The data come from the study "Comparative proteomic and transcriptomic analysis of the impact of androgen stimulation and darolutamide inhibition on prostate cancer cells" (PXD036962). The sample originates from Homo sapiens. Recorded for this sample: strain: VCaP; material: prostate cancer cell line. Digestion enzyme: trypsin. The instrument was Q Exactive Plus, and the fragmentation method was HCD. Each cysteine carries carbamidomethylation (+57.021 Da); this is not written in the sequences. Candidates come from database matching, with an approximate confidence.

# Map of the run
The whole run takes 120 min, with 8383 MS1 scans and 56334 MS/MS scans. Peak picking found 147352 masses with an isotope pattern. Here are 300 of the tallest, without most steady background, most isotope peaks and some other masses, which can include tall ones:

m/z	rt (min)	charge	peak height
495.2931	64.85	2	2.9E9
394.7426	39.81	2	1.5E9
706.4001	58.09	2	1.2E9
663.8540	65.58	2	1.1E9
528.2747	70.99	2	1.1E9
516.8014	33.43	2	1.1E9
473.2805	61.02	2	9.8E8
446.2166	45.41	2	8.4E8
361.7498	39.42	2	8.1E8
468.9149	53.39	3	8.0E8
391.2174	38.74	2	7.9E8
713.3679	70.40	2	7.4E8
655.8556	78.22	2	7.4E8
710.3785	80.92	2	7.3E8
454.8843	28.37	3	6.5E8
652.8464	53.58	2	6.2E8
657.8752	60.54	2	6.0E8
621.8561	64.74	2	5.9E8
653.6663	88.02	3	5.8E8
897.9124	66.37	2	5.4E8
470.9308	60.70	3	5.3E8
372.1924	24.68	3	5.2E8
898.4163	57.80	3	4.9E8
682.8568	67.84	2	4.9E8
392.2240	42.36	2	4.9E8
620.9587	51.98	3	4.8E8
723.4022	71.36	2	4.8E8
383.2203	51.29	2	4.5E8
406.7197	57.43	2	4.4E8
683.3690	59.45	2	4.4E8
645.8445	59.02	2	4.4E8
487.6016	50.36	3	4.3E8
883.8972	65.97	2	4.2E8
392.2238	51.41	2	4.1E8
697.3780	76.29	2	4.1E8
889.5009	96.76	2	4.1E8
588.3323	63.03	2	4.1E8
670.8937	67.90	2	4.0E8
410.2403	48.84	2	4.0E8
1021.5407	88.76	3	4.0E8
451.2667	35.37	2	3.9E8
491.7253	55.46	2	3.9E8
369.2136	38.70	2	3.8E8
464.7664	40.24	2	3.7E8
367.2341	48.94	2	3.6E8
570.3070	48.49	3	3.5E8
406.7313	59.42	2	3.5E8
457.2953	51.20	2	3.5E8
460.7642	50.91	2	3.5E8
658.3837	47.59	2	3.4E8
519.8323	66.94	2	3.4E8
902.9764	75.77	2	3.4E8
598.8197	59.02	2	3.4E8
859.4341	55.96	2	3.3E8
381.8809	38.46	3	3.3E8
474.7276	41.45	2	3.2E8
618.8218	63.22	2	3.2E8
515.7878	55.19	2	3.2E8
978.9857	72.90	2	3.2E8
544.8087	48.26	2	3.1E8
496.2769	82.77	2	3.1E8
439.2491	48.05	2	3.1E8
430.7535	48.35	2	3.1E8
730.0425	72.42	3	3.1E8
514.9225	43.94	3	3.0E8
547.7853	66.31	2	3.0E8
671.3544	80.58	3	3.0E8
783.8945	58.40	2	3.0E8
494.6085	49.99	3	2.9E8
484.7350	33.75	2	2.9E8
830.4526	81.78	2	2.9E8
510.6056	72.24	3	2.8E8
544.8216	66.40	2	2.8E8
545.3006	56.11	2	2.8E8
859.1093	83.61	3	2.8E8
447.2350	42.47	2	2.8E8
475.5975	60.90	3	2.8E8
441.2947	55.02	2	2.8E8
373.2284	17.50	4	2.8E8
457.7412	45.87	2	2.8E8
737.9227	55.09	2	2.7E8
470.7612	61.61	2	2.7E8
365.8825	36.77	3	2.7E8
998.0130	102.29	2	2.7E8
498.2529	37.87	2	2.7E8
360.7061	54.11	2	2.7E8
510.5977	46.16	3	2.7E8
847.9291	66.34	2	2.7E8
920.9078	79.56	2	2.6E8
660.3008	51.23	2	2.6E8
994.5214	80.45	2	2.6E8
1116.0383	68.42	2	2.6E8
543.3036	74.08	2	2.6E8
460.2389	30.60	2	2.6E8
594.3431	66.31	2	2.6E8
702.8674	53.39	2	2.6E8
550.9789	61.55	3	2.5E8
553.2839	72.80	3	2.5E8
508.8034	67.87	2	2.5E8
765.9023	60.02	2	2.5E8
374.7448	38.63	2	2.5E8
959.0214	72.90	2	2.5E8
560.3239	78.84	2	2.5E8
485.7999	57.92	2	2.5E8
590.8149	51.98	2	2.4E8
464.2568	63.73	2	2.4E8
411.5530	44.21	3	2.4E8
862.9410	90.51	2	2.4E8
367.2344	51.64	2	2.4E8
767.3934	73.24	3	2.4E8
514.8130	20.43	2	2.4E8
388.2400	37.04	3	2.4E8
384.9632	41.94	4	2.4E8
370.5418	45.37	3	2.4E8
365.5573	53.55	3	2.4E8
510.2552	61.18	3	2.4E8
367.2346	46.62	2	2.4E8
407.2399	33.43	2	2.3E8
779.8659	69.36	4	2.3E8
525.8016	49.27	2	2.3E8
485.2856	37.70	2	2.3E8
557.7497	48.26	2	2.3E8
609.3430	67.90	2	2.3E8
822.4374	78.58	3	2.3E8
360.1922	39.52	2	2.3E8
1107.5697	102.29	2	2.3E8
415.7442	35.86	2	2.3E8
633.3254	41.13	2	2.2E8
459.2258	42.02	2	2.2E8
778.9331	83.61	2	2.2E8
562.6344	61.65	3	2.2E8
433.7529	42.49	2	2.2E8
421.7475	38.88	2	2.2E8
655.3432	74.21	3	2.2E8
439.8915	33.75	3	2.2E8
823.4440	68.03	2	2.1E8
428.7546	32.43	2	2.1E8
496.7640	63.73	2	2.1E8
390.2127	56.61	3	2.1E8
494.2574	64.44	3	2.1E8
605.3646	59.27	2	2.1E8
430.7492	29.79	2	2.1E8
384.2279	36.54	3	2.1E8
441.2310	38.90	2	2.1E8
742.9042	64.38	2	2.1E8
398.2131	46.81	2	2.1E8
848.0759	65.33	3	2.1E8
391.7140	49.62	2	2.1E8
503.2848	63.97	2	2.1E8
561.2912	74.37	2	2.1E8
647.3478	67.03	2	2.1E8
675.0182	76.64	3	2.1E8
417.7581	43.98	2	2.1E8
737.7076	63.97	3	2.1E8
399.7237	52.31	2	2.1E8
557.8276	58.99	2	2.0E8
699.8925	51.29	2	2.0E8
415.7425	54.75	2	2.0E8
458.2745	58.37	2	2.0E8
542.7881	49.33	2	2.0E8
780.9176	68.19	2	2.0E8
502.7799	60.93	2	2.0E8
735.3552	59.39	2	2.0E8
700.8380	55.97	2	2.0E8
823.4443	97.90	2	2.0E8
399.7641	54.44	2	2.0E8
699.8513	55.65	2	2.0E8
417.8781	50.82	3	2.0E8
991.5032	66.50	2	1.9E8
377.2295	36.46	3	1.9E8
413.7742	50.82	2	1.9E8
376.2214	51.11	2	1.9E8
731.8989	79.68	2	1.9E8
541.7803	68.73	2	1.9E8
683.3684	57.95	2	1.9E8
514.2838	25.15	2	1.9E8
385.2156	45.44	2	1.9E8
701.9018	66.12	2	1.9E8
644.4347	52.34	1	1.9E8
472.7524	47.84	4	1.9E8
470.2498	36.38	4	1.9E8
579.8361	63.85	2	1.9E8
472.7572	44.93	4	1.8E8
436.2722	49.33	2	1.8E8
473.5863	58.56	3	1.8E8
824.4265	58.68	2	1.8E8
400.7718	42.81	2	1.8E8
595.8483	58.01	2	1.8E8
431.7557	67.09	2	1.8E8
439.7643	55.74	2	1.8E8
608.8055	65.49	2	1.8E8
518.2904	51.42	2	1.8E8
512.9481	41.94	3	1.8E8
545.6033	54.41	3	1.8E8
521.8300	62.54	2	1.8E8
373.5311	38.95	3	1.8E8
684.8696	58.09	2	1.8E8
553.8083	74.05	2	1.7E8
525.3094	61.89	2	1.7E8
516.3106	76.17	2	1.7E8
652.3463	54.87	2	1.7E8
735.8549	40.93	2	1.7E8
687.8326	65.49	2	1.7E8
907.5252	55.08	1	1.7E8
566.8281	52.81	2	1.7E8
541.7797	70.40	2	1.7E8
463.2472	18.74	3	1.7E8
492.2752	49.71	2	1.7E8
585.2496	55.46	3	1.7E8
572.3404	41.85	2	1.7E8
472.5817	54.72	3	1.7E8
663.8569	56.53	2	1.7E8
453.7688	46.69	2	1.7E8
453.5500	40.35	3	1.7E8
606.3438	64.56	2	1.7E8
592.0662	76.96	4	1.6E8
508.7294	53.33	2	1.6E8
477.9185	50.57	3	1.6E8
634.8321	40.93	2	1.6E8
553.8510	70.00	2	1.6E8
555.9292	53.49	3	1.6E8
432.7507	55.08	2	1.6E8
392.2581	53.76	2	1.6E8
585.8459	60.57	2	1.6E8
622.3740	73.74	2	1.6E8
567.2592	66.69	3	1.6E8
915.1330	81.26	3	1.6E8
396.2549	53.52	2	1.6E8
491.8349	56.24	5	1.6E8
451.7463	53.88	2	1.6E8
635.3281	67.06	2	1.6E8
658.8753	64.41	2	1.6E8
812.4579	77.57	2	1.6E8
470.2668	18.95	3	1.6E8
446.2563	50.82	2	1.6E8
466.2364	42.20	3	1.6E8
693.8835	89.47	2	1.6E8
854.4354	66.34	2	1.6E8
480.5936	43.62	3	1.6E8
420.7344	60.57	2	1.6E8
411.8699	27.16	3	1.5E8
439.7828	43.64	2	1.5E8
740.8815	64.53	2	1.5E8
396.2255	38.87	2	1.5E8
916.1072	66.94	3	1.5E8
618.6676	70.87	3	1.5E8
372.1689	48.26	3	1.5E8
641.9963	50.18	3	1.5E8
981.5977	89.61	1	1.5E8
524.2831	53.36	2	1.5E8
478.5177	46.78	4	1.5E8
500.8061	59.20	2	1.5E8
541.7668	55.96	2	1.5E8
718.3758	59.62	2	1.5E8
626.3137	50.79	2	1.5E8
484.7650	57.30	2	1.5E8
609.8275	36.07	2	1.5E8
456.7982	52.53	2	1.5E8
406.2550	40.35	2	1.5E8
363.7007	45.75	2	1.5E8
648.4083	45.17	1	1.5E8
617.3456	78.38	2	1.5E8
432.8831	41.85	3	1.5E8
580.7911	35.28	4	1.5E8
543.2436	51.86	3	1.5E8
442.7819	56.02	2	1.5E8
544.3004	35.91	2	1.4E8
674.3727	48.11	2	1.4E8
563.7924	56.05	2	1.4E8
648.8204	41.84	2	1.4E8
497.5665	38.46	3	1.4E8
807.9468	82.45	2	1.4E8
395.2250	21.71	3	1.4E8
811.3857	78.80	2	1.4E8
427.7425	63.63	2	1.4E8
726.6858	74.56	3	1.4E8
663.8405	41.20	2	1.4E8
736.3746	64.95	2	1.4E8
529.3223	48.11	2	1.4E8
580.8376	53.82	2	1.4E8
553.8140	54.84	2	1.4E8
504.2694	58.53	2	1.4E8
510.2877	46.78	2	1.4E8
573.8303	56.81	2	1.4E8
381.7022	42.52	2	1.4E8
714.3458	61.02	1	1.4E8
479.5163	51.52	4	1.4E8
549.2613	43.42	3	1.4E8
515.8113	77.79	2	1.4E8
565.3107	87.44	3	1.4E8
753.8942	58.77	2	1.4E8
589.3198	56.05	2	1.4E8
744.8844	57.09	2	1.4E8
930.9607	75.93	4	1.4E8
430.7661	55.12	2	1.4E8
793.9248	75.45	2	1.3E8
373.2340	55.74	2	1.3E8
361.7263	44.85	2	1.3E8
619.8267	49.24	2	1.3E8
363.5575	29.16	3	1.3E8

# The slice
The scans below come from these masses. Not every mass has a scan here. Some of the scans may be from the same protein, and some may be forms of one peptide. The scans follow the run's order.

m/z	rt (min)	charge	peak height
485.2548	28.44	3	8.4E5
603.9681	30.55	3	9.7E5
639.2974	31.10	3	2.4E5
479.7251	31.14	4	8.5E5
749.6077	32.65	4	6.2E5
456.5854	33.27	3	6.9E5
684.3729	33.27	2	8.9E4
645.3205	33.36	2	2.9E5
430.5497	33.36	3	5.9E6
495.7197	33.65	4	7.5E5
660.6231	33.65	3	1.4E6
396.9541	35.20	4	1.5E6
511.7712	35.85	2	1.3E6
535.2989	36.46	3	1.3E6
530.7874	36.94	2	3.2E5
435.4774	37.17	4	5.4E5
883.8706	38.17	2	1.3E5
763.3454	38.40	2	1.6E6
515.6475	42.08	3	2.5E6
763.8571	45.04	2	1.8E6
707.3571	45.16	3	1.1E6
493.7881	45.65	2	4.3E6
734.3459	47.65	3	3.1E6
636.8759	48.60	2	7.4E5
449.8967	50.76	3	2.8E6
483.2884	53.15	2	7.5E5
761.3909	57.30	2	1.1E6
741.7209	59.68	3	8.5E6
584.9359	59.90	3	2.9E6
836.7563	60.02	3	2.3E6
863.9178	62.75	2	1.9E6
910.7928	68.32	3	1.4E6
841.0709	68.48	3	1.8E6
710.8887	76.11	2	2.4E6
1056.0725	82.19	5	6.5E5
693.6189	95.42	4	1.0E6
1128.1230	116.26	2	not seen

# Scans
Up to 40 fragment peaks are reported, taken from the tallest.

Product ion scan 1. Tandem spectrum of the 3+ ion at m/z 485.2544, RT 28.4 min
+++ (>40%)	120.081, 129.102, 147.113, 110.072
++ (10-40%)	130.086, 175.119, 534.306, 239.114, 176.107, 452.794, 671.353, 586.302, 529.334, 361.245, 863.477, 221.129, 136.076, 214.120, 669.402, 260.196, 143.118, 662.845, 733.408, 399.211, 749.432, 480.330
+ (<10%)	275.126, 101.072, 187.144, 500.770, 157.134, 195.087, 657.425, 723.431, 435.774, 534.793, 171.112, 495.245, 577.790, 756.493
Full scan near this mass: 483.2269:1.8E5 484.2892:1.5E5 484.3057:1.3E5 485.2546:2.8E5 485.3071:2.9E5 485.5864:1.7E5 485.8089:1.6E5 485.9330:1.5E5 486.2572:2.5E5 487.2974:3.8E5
Putative IDs: {"FTHHQNNTITLK": "90%"}
Fragment annotation: y1 147.113 | y2 260.196 | y3 361.245 | y9++ 534.793 | y1-H2O 129.102 | y1-NH3 130.086 | a2 221.129 | Q immonium 101.072 | H immonium 110.072 | F immonium 120.081

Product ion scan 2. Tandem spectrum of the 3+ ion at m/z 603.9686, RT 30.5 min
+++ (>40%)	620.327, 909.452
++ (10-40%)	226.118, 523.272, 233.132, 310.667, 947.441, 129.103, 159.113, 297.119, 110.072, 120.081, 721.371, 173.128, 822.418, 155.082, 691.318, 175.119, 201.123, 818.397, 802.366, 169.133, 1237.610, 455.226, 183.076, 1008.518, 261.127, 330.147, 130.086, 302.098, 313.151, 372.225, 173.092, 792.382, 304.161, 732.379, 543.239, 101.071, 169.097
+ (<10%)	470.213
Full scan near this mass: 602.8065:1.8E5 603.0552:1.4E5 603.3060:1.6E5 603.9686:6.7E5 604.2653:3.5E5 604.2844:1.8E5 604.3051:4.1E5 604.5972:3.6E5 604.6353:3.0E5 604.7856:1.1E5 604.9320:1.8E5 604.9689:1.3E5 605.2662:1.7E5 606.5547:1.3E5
Putative IDs: {"LSM[+15.9949]PQSAAVSTTPPHNR": "99%"}
Fragment annotation: y1 175.119 | y4 523.272 | y5 620.327 | y5++ 310.667 | y6 721.371 | y7 822.418 | y8 909.452 | y8++ 455.226 | y9 1008.518 | y12 1237.610 | b2 201.123 | b8 802.366 | b16++ 818.397 | b3-H2O 330.147 | a2 173.128 | int. PQ 226.118 | int. PQS 313.151 | Q immonium 101.071 | H immonium 110.072

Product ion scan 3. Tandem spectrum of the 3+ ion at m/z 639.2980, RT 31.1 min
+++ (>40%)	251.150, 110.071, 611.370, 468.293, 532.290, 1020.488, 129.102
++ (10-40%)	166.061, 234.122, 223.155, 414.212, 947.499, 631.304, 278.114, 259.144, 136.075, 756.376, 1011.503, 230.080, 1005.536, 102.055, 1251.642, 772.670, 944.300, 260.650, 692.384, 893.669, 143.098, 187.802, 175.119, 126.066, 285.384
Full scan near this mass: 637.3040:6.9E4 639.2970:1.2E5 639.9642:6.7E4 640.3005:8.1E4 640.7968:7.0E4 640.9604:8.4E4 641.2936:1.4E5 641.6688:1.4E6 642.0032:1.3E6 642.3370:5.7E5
Putative IDs: {"LHYM[+15.9949]QESPGTSHPM[+15.9949]LR": "90%"}
Fragment annotation: y1 175.119 | y4 532.290 | y6 756.376 | y9 1011.503 | b2 251.150 | b3 414.212 | y4-CH4SO 468.293 | y6-CH4SO 692.384 | y9-CH4SO 947.499 | a2 223.155 | E immonium 102.055 | H immonium 110.071 | Y immonium 136.075

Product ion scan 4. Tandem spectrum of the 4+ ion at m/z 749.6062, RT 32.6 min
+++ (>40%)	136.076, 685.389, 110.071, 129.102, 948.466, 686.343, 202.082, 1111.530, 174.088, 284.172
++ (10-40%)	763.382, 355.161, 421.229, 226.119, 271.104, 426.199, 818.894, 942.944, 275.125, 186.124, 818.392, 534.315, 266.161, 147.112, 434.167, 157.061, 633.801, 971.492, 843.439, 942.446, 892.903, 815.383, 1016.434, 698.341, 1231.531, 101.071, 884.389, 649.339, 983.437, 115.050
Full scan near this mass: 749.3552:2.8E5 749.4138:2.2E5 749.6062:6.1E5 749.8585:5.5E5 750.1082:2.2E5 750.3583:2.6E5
Putative IDs: {"NSSYVHGGVDASGKPQEAVYGQNDIHHK isolated at M+1": "90%"}
Fragment annotation: y1 147.112 | y2 284.172 | y3 421.229 | y4 534.315 | y5 649.339 | y6 763.382 | y8 948.466 | y9 1111.530 | y14++ 818.392 | y23+++ 815.383 | b2 202.082 | b10 1016.434 | b13 1231.531 | b18++ 892.903 | b19++ 942.446 | y1-H2O 129.102 | y2-H2O 266.161 | b3-H2O 271.104 | b4-H2O 434.167 | b9-NH3 884.389 | a2 174.088 | int. GG 115.050 | int. GK 186.124 | int. PQ 226.119 | int. HH 275.125 | int. PQE 355.161 | int. PQEA 426.199 | Q immonium 101.071 | H immonium 110.071 | Y immonium 136.076 | y14++ isotope 818.894 | b19++ isotope 942.944

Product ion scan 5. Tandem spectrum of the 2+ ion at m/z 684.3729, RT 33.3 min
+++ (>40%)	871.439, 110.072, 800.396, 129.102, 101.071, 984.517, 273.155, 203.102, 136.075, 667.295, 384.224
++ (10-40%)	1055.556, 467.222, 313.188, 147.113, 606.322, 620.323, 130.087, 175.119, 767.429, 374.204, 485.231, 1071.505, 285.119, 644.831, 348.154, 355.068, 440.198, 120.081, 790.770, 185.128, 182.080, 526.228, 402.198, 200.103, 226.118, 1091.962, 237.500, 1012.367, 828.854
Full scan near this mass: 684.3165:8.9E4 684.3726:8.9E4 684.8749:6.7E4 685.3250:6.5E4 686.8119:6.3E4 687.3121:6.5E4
Putative IDs: {"LAQALAGHSSSGLR": "99%"}
Fragment annotation: y1 175.119 | y6 606.322 | y8 800.396 | y9 871.439 | y10 984.517 | y11 1055.556 | b2 185.128 | b3 313.188 | b4 384.224 | Q immonium 101.071 | H immonium 110.072

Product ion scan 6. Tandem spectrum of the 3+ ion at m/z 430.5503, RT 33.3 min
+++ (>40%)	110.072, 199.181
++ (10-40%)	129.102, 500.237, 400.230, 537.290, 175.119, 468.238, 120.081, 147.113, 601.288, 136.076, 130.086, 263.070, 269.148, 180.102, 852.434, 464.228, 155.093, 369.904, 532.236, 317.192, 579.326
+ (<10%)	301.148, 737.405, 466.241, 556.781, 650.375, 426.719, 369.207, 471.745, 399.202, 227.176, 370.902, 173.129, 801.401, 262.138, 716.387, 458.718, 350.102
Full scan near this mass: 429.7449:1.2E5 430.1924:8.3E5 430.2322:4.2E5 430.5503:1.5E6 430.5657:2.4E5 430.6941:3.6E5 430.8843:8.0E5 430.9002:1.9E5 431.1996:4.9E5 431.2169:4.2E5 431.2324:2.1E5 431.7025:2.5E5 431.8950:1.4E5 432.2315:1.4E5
Putative IDs: {"LIM[+15.9949]DSLHM[+15.9949]AAR": "99%"}
Fragment annotation: y1 175.119 | y3 317.192 | y4 464.228 | y5 601.288 | y5++ 301.148 | y7 801.401 | y8++ 458.718 | y9++ 532.236 | b2 227.176 | y4-CH4SO 400.230 | y5-CH4SO 537.290 | y5-CH4SO++ 269.148 | y6-CH4SO 650.375 | y7-CH4SO 737.405 | y8-CH4SO 852.434 | y8-CH4SO++ 426.719 | y9-CH4SO++ 500.237 | a2 199.181 | int. M[+15.9949]DS 350.102 | H immonium 110.072

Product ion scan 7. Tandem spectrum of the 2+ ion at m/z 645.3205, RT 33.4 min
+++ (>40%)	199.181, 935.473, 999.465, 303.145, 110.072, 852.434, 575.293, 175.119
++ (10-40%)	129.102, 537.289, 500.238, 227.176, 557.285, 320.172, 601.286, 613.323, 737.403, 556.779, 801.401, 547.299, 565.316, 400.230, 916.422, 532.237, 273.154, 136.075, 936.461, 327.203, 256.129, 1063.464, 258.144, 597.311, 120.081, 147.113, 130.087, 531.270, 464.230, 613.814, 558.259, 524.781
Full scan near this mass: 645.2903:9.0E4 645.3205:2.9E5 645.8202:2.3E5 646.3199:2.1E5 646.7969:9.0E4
The same neutral mass as scan 6, in a different charge state and at about the same time. Shared peaks include scan 6's b2, y1, y4, y5, y7 and y9++.
Putative IDs: {"LIM[+15.9949]DSLHM[+15.9949]AAR": "99%"}
Fragment annotation: y1 175.119 | y4 464.230 | y5 601.286 | y7 801.401 | y8 916.422 | y9 1063.464 | y9++ 532.237 | b2 227.176 | b10++ 558.259 | y4-CH4SO 400.230 | y5-CH4SO 537.289 | y7-CH4SO 737.403 | y8-CH4SO 852.434 | y9-CH4SO 999.465 | y9-CH4SO++ 500.238 | a2 199.181 | p-CH4SO++ 613.323 | H immonium 110.072

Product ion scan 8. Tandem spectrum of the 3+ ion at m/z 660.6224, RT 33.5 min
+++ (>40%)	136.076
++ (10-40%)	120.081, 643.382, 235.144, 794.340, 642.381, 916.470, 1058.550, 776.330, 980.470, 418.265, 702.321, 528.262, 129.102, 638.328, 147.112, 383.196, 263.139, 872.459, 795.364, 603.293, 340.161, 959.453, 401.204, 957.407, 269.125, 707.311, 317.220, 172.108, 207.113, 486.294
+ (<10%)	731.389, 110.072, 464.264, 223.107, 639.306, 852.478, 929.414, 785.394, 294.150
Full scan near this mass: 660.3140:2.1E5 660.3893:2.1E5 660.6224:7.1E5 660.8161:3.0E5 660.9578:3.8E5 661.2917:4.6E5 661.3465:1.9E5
Putative IDs: {"GRENYSSYSSFSSPHM[+15.9949]K": "90%"}
Fragment annotation: y1 147.112 | y2 294.150 | y4 528.262 | y6 702.321 | b6 707.311 | b7 794.340 | b8 957.407 | y1-H2O 129.102 | y4-CH4SO 464.264 | y6-CH4SO 638.328 | y7-CH4SO 785.394 | y9-CH4SO 959.453 | b7-H2O 776.330 | a8 929.414 | H immonium 110.072 | F immonium 120.081 | Y immonium 136.076

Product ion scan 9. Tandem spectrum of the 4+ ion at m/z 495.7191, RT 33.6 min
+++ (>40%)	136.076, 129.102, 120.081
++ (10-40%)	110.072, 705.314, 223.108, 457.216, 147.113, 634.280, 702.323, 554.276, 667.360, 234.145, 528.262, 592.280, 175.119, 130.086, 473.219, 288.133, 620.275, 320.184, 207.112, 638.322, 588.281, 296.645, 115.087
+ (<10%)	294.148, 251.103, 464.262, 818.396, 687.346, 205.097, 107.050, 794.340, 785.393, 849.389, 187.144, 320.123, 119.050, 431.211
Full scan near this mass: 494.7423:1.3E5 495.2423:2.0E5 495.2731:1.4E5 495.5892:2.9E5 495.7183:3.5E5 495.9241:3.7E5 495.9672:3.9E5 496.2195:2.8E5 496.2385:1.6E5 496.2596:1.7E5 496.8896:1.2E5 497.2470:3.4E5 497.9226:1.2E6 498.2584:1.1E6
The same neutral mass as scan 8, in a different charge state and at about the same time. Recurring here: scan 8's b7, y1, y2, y4 and y6.
Putative IDs: {"GRENYSSYSSFSSPHM[+15.9949]K": "99%"}
Fragment annotation: y1 147.113 | y2 294.148 | y3 431.211 | y4 528.262 | y6 702.323 | y7 849.389 | b4 457.216 | b5 620.275 | b7 794.340 | y1-H2O 129.102 | y1-NH3 130.086 | y4-CH4SO 464.262 | y6-CH4SO 638.322 | y7-CH4SO 785.393 | a5 592.280 | int. YS-CO 223.108 | int. YS 251.103 | H immonium 110.072 | F immonium 120.081 | Y immonium 136.076

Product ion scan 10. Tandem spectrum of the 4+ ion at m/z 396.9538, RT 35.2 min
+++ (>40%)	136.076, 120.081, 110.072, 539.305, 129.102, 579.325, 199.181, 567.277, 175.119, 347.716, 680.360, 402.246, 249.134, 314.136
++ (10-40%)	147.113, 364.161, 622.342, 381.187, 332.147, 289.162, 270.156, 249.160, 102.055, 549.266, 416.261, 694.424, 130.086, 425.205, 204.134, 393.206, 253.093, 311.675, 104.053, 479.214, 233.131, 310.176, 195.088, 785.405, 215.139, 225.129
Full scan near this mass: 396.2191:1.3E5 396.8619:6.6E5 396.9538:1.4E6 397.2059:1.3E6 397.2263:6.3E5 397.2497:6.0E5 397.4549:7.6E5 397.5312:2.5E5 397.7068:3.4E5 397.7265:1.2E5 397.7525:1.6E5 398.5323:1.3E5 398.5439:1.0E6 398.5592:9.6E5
Putative IDs: {"KHDIELYM[+15.9949]HLNR": "99%"}
Fragment annotation: y1 175.119 | y2 289.162 | y3 402.246 | y4 539.305 | y4++ 270.156 | y6++ 425.205 | b3 381.187 | y5-CH4SO 622.342 | y6-CH4SO 785.405 | y6-CH4SO++ 393.206 | b2-NH3 249.134 | b3-NH3 364.161 | E immonium 102.055 | M immonium 104.053 | H immonium 110.072 | Y immonium 136.076

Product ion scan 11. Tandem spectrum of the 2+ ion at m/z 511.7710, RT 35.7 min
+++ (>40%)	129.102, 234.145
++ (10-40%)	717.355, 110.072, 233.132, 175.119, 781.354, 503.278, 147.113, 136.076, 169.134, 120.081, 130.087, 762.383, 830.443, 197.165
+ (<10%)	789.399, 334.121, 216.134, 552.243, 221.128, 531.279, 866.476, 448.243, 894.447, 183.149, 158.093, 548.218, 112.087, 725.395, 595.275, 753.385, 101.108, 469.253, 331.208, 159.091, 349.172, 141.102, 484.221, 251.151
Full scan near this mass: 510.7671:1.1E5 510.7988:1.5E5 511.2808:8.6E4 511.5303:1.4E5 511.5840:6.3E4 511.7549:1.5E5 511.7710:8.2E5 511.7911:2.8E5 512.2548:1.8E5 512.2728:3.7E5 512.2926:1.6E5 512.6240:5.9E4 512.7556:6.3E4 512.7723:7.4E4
Putative IDs: {"KIWM[+15.9949]VDSK": "99%"}
Fragment annotation: y1 147.113 | y2 234.145 | y3 349.172 | y4 448.243 | y5 595.275 | y6 781.354 | y7 894.447 | b6 789.399 | y1-H2O 129.102 | y1-NH3 130.087 | y2-H2O 216.134 | y5-CH4SO 531.279 | y6-CH4SO 717.355 | y7-CH4SO 830.443 | b6-CH4SO 725.395 | a1 101.108 | int. WM[+15.9949]VD 548.218 | W immonium 159.091

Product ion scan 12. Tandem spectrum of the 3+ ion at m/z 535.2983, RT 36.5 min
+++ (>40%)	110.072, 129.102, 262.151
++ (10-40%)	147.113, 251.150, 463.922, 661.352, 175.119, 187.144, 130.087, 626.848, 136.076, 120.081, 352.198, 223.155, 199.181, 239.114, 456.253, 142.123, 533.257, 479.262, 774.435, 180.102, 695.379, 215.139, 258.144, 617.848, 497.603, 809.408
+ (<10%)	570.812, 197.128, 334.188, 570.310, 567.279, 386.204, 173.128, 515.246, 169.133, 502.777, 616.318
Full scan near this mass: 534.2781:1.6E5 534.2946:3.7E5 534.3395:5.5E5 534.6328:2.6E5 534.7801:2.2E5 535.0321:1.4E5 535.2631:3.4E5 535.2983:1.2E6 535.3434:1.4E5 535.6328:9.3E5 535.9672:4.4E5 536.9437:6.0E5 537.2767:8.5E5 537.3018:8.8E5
Putative IDs: {"LTHLIDHLKEQEK": "99%"}
Fragment annotation: y1 147.113 | y4 533.257 | y5 661.352 | y6 774.435 | y7++ 456.253 | y9++ 570.310 | y10++ 626.848 | y11++ 695.379 | y11+++ 463.922 | y12+++ 497.603 | b2 215.139 | b3 352.198 | y1-H2O 129.102 | y1-NH3 130.087 | y2-H2O 258.144 | y3-H2O 386.204 | y4-H2O 515.246 | y10-H2O++ 617.848 | b2-H2O 197.128 | b3-H2O 334.188 | a2 187.144 | int. HL-CO 223.155 | int. TH 239.114 | int. HL 251.150 | int. HLID 479.262 | H immonium 110.072 | y9++ isotope 570.812

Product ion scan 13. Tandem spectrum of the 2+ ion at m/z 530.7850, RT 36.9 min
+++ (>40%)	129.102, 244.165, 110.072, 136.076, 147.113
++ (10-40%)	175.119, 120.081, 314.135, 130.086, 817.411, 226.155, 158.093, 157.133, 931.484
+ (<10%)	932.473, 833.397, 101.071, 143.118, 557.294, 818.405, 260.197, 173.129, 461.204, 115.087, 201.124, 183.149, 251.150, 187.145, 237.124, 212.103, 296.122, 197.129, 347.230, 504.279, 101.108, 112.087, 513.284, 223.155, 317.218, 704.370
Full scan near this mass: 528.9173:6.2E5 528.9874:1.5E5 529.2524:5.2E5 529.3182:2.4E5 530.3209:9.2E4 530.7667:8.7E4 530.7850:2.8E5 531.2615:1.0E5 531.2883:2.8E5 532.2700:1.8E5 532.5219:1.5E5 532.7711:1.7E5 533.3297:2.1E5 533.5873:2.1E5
Putative IDs: {"KVEFPTDPK": "99%"}
Fragment annotation: y1 147.113 | y2 244.165 | y5 557.294 | y6 704.370 | y7 833.397 | y8 932.473 | b4 504.279 | b7 817.411 | y1-H2O 129.102 | y1-NH3 130.086 | y2-H2O 226.155 | a1 101.108 | int. PTD-H2O 296.122 | int. PTD 314.135 | int. FPTD 461.204 | F immonium 120.081

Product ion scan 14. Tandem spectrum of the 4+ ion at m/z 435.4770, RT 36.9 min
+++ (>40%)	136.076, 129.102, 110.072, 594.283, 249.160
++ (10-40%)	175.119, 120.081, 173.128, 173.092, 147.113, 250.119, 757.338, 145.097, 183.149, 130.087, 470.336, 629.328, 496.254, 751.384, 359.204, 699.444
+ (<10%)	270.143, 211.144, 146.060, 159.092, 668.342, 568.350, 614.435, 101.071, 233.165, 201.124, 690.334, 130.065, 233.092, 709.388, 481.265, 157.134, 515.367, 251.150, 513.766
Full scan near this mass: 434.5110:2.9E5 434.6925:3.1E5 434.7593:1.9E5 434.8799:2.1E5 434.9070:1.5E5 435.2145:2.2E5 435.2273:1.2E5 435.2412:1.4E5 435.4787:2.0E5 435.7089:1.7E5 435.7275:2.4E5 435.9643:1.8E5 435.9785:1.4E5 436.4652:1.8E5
Putative IDs: {"KPSIAAVVGSM[+15.9949]DAHPSR": "90%"}
Fragment annotation: y1 175.119 | y3 359.204 | y4 496.254 | b5++ 249.160 | b6 568.350 | H immonium 110.072

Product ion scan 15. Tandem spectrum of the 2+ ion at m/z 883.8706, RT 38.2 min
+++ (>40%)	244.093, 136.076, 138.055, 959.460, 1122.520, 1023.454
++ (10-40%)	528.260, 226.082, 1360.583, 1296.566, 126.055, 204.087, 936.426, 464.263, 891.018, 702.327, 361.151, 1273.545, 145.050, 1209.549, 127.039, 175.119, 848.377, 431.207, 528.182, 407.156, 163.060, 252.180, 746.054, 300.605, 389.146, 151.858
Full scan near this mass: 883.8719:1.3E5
Compared with scan 9, the neutral mass is about 213.12 Da lighter. Recurring here: that scan's y3, y4 and y6. Moved by the same mass: scan 9's b4 to 244.093 (b2 here), b5 to 407.156 (b3 here).
Putative IDs: {"ENYSSYSSFSSPHM[+15.9949]K": "99%"}
Fragment annotation: y3 431.207 | y4 528.260 | y6 702.327 | y8 936.426 | y9 1023.454 | y11 1273.545 | y12 1360.583 | b2 244.093 | b3 407.156 | y4-CH4SO 464.263 | y9-CH4SO 959.460 | y10-CH4SO 1122.520 | y11-CH4SO 1209.549 | b2-H2O 226.082 | b3-H2O 389.146 | Y immonium 136.076

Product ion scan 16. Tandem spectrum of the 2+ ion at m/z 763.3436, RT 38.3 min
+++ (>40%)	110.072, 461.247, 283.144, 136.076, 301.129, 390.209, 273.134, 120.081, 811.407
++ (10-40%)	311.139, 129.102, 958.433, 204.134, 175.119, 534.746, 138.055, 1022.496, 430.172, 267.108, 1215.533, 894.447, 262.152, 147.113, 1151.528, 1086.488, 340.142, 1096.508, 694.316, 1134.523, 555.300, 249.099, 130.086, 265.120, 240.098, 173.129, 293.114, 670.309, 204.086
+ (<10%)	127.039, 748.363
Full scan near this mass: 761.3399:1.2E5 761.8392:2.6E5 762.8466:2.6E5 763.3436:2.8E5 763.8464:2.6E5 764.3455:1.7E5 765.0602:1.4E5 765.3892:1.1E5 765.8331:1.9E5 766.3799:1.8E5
Putative IDs: {"FYEQM[+15.9949]N[-17.0265]GPVAGASR": "70%"}
Fragment annotation: y1 175.119 | y2 262.152 | y4 390.209 | y5 461.247 | y9 811.407 | y10 958.433 | y11 1086.488 | y12 1215.533 | b2 311.139 | y10-CH4SO 894.447 | y11-CH4SO 1022.496 | y11-H2O++ 534.746 | a2 283.144 | int. YE-CO 265.120 | int. YE 293.114 | F immonium 120.081 | Y immonium 136.076

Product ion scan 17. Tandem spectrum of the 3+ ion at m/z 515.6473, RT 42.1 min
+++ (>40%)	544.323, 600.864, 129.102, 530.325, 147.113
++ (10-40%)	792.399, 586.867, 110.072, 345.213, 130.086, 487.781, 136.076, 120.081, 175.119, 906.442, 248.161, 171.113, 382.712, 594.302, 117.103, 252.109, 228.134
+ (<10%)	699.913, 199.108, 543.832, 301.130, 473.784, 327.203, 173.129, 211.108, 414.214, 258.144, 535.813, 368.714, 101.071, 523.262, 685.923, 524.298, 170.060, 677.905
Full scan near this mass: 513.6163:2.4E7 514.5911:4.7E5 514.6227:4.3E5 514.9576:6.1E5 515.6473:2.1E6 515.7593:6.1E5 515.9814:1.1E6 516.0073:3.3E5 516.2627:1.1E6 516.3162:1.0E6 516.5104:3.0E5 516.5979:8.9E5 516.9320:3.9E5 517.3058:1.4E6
Putative IDs: {"QRPRPEPLIIPTK": "99%"}
Fragment annotation: y1 147.113 | y2 248.161 | y3 345.213 | b6++ 382.712 | b8++ 487.781 | b9++ 544.323 | b10++ 600.864 | b12++ 699.913 | y1-H2O 129.102 | y1-NH3 130.086 | y3-H2O 327.203 | b9-NH3++ 535.813 | a1 101.071 | int. PT-CO 171.113 | int. PT 199.108
Likely interfering peptide: VQIYHNPTANSFR [z=3] - y1 175.119 | b2 228.134 | y4 523.262 | y5 594.302 | y7 792.399 | y8 906.442

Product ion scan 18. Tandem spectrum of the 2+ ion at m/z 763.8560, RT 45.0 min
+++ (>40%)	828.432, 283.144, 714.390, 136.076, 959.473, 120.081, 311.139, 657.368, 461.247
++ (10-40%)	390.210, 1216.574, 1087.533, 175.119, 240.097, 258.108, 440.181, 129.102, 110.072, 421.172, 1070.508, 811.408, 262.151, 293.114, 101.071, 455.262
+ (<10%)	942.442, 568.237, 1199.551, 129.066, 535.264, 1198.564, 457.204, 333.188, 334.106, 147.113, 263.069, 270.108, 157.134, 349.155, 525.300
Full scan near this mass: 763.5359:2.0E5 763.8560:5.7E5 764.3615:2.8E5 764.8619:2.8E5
Putative IDs: {"FYEQMNGPVAGASR": "99%"}
Fragment annotation: y1 175.119 | y2 262.151 | y3 333.188 | y4 390.210 | y5 461.247 | y7 657.368 | y8 714.390 | y9 828.432 | y10 959.473 | y11 1087.533 | y12 1216.574 | b2 311.139 | b3 440.181 | b4 568.237 | y9-NH3 811.408 | y10-NH3 942.442 | y11-NH3 1070.508 | y11-H2O++ 535.264 | y12-H2O 1198.564 | y12-NH3 1199.551 | a2 283.144 | int. AG 129.066 | int. EQ-H2O 240.097 | int. EQ 258.108 | int. YE 293.114 | int. YEQ 421.172 | Q immonium 101.071 | F immonium 120.081 | Y immonium 136.076

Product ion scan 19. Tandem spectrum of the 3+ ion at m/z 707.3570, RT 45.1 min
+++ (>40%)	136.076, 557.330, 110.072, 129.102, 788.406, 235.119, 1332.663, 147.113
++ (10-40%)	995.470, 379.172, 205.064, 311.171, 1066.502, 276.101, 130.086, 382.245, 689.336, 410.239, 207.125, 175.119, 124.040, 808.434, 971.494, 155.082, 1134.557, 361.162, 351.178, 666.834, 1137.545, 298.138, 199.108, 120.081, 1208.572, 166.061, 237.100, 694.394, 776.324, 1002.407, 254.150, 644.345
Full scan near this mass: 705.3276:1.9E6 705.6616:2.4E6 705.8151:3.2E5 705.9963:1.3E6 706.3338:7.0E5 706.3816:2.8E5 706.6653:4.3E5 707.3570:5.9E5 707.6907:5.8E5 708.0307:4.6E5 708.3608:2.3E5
Putative IDs: {"GSPHPGVGVPTYYNHPEALK": "90%"}
Fragment annotation: y1 147.113 | y5 557.330 | y6 694.394 | y7 808.434 | y8 971.494 | y9 1134.557 | y11 1332.663 | y11++ 666.834 | b4 379.172 | b8 689.336 | b9 788.406 | y1-H2O 129.102 | y1-NH3 130.086 | b4-H2O 361.162 | a4 351.178 | int. PG 155.082 | int. PT 199.108 | int. PH-CO 207.125 | int. PH 235.119 | int. PGV 254.150 | int. PEA 298.138 | int. PGVG 311.171 | int. PGVGV 410.239 | H immonium 110.072 | Y immonium 136.076

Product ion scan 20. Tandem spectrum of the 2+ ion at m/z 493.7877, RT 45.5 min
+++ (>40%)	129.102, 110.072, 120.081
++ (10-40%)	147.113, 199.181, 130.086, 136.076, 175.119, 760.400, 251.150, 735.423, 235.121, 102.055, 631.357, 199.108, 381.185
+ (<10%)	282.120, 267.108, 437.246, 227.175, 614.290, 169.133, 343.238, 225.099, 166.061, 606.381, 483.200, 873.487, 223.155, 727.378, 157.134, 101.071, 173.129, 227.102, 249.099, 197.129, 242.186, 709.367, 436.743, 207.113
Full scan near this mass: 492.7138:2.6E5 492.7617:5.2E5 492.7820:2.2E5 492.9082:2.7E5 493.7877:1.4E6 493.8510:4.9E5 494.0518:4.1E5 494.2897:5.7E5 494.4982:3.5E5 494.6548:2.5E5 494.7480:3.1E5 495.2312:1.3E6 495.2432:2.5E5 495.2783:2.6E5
Putative IDs: {"LLEHSFIK": "99%"}
Fragment annotation: y1 147.113 | y5 631.357 | y6 760.400 | y7 873.487 | y7++ 437.246 | b2 227.175 | b6 727.378 | y1-H2O 129.102 | y1-NH3 130.086 | y2-H2O 242.186 | b6-H2O 709.367 | a2 199.181 | int. HS 225.099 | int. EH-H2O 249.099 | int. EH 267.108 | E immonium 102.055 | H immonium 110.072 | F immonium 120.081

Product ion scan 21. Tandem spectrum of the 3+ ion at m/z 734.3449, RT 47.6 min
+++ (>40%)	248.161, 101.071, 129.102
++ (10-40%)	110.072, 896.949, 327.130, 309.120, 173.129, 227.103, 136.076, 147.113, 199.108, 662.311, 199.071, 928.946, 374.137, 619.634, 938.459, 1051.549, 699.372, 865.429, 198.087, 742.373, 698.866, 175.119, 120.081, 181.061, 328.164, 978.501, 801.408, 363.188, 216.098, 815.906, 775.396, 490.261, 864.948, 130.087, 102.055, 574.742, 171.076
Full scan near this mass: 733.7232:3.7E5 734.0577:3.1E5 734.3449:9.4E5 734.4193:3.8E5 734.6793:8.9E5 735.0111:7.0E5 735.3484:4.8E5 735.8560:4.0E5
Putative IDs: {"ESQPEM[+15.9949]SPALHLM[+15.9949]QNLDTK": "90%"}
Fragment annotation: y1 147.113 | y2 248.161 | y3 363.188 | y8 978.501 | y12++ 698.866 | y13++ 742.373 | y14++ 815.906 | y16++ 928.946 | y16+++ 619.634 | y1-H2O 129.102 | y1-NH3 130.087 | y7-CH4SO 801.408 | y9-CH4SO 1051.549 | y16-CH4SO++ 896.949 | b2-H2O 199.071 | b3-H2O 327.130 | a1 102.055 | int. PEM[+15.9949] 374.137 | Q immonium 101.071 | H immonium 110.072 | y12++ isotope 699.372

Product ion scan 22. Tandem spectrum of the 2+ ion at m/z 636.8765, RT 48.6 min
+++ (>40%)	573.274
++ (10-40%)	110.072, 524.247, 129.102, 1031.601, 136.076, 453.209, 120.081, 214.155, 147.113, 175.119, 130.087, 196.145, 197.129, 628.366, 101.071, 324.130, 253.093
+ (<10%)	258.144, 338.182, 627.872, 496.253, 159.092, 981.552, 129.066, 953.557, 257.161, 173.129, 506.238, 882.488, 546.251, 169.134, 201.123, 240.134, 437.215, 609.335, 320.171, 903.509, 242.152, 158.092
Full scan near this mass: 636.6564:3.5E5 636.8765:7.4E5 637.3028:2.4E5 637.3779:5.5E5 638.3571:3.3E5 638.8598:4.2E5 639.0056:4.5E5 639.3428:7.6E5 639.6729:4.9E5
Putative IDs: {"QIGSLRPFVQK": "60%"}
Fragment annotation: y1 147.113 | y9 1031.601 | b2 242.152 | y1-H2O 129.102 | y1-NH3 130.087 | y2-H2O 257.161 | y2-NH3 258.144 | b8-NH3 882.488 | b9-NH3 981.552 | a1 101.071 | a2 214.155 | p-H2O++ 627.872 | p-NH3++ 628.366 | F immonium 120.081

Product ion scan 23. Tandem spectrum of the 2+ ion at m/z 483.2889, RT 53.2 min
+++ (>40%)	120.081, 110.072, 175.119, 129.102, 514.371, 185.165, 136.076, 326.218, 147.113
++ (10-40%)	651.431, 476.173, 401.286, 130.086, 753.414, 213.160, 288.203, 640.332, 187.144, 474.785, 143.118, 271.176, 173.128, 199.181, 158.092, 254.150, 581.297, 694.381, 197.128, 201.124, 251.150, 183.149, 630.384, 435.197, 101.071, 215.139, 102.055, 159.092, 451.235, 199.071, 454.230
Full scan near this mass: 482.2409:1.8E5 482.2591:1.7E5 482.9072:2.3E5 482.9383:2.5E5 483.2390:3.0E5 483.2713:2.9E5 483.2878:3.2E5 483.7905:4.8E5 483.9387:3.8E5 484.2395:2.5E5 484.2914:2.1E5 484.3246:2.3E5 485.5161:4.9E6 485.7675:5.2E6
Putative IDs: {"VLISVGSYK": "99%"}
Fragment annotation: y1 147.113 | y4 454.230 | y6 640.332 | y7 753.414 | b2 213.160 | y1-H2O 129.102 | y1-NH3 130.086 | a2 185.165 | Y immonium 136.076

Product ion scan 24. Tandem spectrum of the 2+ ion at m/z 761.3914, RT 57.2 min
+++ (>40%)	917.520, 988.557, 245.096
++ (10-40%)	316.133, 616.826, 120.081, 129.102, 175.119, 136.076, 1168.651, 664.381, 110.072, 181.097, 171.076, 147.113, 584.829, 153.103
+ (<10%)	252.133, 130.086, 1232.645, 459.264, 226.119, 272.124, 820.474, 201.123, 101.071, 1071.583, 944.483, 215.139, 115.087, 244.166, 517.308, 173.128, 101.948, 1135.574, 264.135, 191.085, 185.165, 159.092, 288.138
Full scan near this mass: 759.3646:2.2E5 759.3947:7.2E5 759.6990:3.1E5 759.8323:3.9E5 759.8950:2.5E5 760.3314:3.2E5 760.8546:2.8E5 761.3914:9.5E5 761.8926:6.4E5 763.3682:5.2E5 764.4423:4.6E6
Putative IDs: {"STTPM[+15.9949]APGVFLTQR": "99%"}
Fragment annotation: y1 175.119 | y4 517.308 | y5 664.381 | y7 820.474 | y8 917.520 | y8++ 459.264 | y9 988.557 | y11 1232.645 | y11++ 616.826 | y11-CH4SO 1168.651 | y11-CH4SO++ 584.829 | b2-H2O 171.076 | b3-H2O 272.124 | int. LT 215.139 | int. APG 226.119 | int. PM[+15.9949] 245.096 | int. PM[+15.9949]A 316.133 | Q immonium 101.071 | F immonium 120.081

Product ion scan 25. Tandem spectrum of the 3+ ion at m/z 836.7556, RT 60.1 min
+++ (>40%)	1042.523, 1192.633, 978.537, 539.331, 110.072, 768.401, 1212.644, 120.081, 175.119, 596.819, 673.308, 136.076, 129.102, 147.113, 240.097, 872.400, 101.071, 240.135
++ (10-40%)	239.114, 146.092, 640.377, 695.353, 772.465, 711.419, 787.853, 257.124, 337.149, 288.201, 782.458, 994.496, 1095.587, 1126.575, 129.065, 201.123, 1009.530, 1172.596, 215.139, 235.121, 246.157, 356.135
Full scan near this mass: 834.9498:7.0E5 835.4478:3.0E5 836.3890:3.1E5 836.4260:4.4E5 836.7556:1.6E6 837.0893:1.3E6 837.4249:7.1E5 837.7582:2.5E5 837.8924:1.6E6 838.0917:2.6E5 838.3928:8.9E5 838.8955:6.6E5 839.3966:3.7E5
Putative IDs: {"QQPAPPDCGVFVPHPLPAPAGEAR": "90%"}
Fragment annotation: y1 175.119 | y2 246.157 | y8 768.401 | y10 978.537 | y12 1212.644 | y20++ 1042.523 | y22++ 1126.575 | b2 257.124 | b2-H2O 239.114 | b2-NH3 240.097 | b3-NH3 337.149 | b19-H2O++ 994.496 | a1 101.071 | int. AG 129.065 | int. PH 235.121 | int. APA 240.135 | H immonium 110.072 | F immonium 120.081

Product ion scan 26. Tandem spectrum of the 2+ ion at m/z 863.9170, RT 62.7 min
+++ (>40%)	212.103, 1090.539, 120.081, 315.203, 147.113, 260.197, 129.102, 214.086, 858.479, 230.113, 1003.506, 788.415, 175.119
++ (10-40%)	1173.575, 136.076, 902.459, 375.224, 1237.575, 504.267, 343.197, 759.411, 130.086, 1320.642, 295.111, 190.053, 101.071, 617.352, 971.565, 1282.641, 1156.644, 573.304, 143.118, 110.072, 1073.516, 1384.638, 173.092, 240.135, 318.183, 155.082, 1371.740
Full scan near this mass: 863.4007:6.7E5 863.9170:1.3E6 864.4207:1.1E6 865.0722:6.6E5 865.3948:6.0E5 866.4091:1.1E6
Putative IDs: {"ATGLFM[+15.9949]STNGNLEDLK": "99%"}
Fragment annotation: y1 147.113 | y2 260.197 | y3 375.224 | y4 504.267 | y5 617.352 | y7 788.415 | y8 902.459 | y9 1003.506 | y10 1090.539 | y11 1237.575 | y12 1384.638 | b2 173.092 | b3 230.113 | b4 343.197 | y1-H2O 129.102 | y1-NH3 130.086 | y10-NH3 1073.516 | y11-CH4SO 1173.575 | y12-CH4SO 1320.642 | b2-H2O 155.082 | b3-H2O 212.103 | b6-CH4SO 573.304 | a4 315.203 | int. FM[+15.9949] 295.111 | int. GLF 318.183 | F immonium 120.081
Likely interfering peptide: VASVSQNAIVSAAGNIAR [z=2] - y1 175.119 | y8 759.411 | y9 858.479 | y10 971.565 | y12 1156.644 | y14 1371.740

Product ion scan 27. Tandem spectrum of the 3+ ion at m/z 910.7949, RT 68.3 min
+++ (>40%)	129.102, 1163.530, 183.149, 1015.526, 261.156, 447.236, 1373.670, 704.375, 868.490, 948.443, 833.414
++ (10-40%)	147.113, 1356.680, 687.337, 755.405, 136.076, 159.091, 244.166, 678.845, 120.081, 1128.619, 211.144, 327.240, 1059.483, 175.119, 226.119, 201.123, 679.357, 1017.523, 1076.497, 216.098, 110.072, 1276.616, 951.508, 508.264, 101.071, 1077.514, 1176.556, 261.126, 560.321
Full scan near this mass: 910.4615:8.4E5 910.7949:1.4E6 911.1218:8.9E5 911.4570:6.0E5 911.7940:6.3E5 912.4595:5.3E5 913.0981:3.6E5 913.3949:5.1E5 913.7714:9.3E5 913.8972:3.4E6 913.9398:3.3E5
Putative IDs: {"KVVGQQDLM[+15.9949]INNPLSQDEGSLWNK isolated at M+1": "99%"}
Fragment annotation: y1 147.113 | y2 261.156 | y3 447.236 | y4 560.321 | y6 704.375 | y7 833.414 | y8 948.443 | y9 1076.497 | y10 1163.530 | y11 1276.616 | y12 1373.670 | y12++ 687.337 | b3 327.240 | b7 755.405 | b8 868.490 | b9 1015.526 | b9++ 508.264 | b10 1128.619 | b12 1356.680 | b12++ 678.845 | y1-H2O 129.102 | y9-NH3 1059.483 | b2-NH3 211.144 | int. LS 201.123 | int. SQ 216.098 | int. LM[+15.9949] 261.126 | Q immonium 101.071 | W immonium 159.091

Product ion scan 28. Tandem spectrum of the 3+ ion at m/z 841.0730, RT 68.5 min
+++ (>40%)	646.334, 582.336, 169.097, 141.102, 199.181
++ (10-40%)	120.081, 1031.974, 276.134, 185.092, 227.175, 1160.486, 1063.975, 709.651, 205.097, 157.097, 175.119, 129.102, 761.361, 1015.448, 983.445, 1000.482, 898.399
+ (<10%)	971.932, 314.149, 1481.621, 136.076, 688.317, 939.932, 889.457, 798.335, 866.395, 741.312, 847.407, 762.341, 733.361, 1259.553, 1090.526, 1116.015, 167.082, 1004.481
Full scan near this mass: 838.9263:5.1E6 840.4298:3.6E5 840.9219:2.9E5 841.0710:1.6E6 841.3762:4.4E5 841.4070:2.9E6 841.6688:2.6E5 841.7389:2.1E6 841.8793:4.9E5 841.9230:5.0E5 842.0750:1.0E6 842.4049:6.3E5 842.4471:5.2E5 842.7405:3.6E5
Putative IDs: {"LLPAPSFSLDDM[+15.9949]DVDKDPGGM[+15.9949]LR": "99%"}
Fragment annotation: y1 175.119 | y6 646.334 | y7 761.361 | y8 889.457 | y9 1004.481 | y14++ 798.335 | y16++ 898.399 | y17++ 971.932 | y18++ 1015.448 | y19++ 1063.975 | b2 227.175 | y6-CH4SO 582.336 | y16-CH4SO++ 866.395 | y17-CH4SO++ 939.932 | y18-CH4SO++ 983.445 | y19-CH4SO++ 1031.974 | a2 199.181 | int. PA-CO 141.102 | int. PS-CO 157.097 | int. PS-H2O 167.082 | int. PA 169.097 | int. PS 185.092 | F immonium 120.081

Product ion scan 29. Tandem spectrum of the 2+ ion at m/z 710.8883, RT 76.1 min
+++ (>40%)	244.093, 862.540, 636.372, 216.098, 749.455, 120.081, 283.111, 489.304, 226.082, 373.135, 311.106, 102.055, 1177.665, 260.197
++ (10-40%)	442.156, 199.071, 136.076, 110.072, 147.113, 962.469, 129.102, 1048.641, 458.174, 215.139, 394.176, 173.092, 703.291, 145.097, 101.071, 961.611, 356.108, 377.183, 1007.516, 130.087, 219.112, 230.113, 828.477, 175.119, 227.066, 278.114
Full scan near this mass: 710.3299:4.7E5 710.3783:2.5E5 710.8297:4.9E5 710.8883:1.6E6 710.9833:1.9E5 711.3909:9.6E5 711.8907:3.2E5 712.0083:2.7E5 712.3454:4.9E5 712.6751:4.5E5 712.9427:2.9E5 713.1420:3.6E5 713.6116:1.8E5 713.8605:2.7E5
Putative IDs: {"NEESVLLFTQIK": "99%"}
Fragment annotation: y1 147.113 | y2 260.197 | y4 489.304 | y5 636.372 | y6 749.455 | y7 862.540 | y8 961.611 | y9 1048.641 | b2 244.093 | b3 373.135 | y1-H2O 129.102 | y1-NH3 130.087 | b2-H2O 226.082 | b2-NH3 227.066 | b3-NH3 356.108 | b4-H2O 442.156 | a2 216.098 | int. TQ 230.113 | int. FTQ 377.183 | Q immonium 101.071 | E immonium 102.055 | F immonium 120.081

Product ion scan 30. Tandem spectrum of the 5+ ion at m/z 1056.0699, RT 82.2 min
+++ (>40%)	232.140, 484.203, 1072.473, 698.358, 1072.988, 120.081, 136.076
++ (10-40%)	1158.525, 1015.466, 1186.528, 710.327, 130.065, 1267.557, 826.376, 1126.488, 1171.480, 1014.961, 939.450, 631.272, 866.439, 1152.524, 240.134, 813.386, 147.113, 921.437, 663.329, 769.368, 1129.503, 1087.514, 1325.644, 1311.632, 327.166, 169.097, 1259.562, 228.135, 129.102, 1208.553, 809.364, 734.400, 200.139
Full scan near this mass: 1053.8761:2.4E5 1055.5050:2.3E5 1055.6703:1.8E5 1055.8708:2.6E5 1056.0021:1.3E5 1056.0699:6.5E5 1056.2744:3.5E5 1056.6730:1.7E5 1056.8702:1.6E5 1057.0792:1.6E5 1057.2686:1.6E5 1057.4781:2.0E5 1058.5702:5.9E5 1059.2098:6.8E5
Putative IDs: none found

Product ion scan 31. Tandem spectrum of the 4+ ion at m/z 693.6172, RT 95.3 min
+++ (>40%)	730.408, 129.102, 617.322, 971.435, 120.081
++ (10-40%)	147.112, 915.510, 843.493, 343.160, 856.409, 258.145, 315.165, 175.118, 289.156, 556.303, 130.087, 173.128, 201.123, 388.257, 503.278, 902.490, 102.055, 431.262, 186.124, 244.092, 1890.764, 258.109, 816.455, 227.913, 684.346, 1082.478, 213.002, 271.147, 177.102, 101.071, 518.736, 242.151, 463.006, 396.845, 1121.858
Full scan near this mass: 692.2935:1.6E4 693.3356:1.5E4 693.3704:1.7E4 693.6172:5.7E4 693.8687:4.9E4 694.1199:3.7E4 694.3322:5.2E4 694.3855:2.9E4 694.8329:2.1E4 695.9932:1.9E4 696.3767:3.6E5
Putative IDs: {"GKQEIENLKEEVESLNSLINDLQK isolated at M+1": "85%"}
Fragment annotation: y1 147.112 | y3 388.257 | y4 503.278 | y5 617.322 | y6 730.408 | y7 843.493 | b2 186.124 | b5 556.303 | y1-H2O 129.102 | y1-NH3 130.087 | y2-NH3 258.145 | int. SLN 315.165 | int. IND 343.160 | Q immonium 101.071 | E immonium 102.055

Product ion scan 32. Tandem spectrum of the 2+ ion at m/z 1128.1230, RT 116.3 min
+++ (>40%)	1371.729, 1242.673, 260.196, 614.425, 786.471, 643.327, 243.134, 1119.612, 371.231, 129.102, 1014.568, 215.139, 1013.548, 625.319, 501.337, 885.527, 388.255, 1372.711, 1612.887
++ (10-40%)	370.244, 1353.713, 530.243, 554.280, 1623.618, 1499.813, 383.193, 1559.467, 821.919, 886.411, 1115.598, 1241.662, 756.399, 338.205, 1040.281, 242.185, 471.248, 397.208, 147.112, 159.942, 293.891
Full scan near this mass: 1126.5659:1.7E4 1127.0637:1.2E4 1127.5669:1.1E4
Putative IDs: {"EILDTALKEIDEVGDLLQLK": "99%"}
Fragment annotation: y1 147.112 | y2 260.196 | y3 388.255 | y4 501.337 | y5 614.425 | y7 786.471 | y8 885.527 | y9 1014.568 | y11 1242.673 | y12 1371.729 | y13 1499.813 | y14 1612.887 | b2 243.134 | b4 471.248 | b6 643.327 | b7 756.399 | b9 1013.548 | b11 1241.662 | y1-H2O 129.102 | y2-H2O 242.185 | y3-H2O 370.244 | y3-NH3 371.231 | y12-H2O 1353.713 | b3-H2O 338.205 | b5-H2O 554.280 | b6-H2O 625.319 | a2 215.139 | p-NH3++ 1119.612

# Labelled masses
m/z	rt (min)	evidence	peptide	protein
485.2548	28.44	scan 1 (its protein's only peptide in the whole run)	FTHHQNNTITLK	PRDM15 (rests on one peptide)
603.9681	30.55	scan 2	LSM[+15.9949]PQSAAVSTTPPHNR	RALGAPB
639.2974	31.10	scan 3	LHYM[+15.9949]QESPGTSHPM[+15.9949]LR	SMCR8
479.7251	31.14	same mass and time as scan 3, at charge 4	LHYM[+15.9949]QESPGTSHPM[+15.9949]LR	SMCR8
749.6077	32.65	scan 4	NSSYVHGGVDASGKPQEAVYGQNDIHHK isolated at M+1	G3BP2
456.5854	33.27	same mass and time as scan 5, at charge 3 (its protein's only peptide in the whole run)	LAQALAGHSSSGLR	CARMIL2 (rests on one peptide)
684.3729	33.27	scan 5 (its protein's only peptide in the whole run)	LAQALAGHSSSGLR	CARMIL2 (rests on one peptide)
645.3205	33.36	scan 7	LIM[+15.9949]DSLHM[+15.9949]AAR	MFN2
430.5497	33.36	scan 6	LIM[+15.9949]DSLHM[+15.9949]AAR	MFN2
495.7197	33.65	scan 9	GRENYSSYSSFSSPHM[+15.9949]K	ZNF326
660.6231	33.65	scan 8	GRENYSSYSSFSSPHM[+15.9949]K	ZNF326
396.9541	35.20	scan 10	KHDIELYM[+15.9949]HLNR	TBC1D5
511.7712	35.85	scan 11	KIWM[+15.9949]VDSK	ME3
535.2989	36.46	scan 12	LTHLIDHLKEQEK	PCM1
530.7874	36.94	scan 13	KVEFPTDPK	CRYBG1
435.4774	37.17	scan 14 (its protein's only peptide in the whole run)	KPSIAAVVGSM[+15.9949]DAHPSR	AGO3 (rests on one peptide)
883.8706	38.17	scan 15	ENYSSYSSFSSPHM[+15.9949]K	ZNF326
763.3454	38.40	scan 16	FYEQM[+15.9949]N[-17.0265]GPVAGASR (uncertain)	EEF1D, if the peptide is right
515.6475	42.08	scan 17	QRPRPEPLIIPTK	MIDEAS
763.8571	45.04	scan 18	FYEQMNGPVAGASR	EEF1D
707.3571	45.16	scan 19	GSPHPGVGVPTYYNHPEALK	MIDEAS
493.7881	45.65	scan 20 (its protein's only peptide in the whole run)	LLEHSFIK	MAP2K7 (rests on one peptide)
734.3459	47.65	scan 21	ESQPEM[+15.9949]SPALHLM[+15.9949]QNLDTK	CRYBG1
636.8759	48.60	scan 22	QIGSLRPFVQK (uncertain)	CRYBG1, if the peptide is right
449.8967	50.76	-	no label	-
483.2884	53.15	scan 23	VLISVGSYK	SMCR8
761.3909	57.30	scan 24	STTPM[+15.9949]APGVFLTQR	PHF8
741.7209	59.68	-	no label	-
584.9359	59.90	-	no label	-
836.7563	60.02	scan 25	QQPAPPDCGVFVPHPLPAPAGEAR	CRYBG1
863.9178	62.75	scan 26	ATGLFM[+15.9949]STNGNLEDLK	CRYBG1
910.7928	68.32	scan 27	KVVGQQDLM[+15.9949]INNPLSQDEGSLWNK isolated at M+1	TBC1D5
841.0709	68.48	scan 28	LLPAPSFSLDDM[+15.9949]DVDKDPGGM[+15.9949]LR	ARHGEF16
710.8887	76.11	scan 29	NEESVLLFTQIK	CENPC
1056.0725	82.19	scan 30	no label	-
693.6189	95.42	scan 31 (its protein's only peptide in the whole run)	GKQEIENLKEEVESLNSLINDLQK isolated at M+1	CCDC186 (rests on one peptide)
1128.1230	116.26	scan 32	EILDTALKEIDEVGDLLQLK	SPTLC2

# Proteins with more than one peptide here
- Scans 3 and 23: 2 peptides of Guanine nucleotide exchange protein SMCR8 (SMCR8, Q8TEV9). These scans cover residues 411-419 and 911-926 of its 937 residues.
- Scans 8, 9 and 15: 2 peptides of DBIRD complex subunit ZNF326 (ZNF326, Q5BKZ1). These scans cover residues 150-166 of its 582 residues.
- Scans 10 and 27: 2 peptides of TBC1 domain family member 5 (TBC1D5, Q92609). These scans cover residues 129-152 and 311-322 of its 795 residues.
- Scans 13, 21, 25 and 26: 4 peptides of Beta/gamma crystallin domain-containing protein 1 (CRYBG1, Q9Y4K1). These scans cover residues 35-58, 1166-1184, 1619-1627 and 2004-2019 of its 2131 residues. Scan 22 may belong here too.
- Scans 17 and 19: 2 peptides of Mitotic deacetylase-associated SANT domain protein (MIDEAS, Q6PJG2). These scans cover residues 147-166 and 602-614 of its 1045 residues.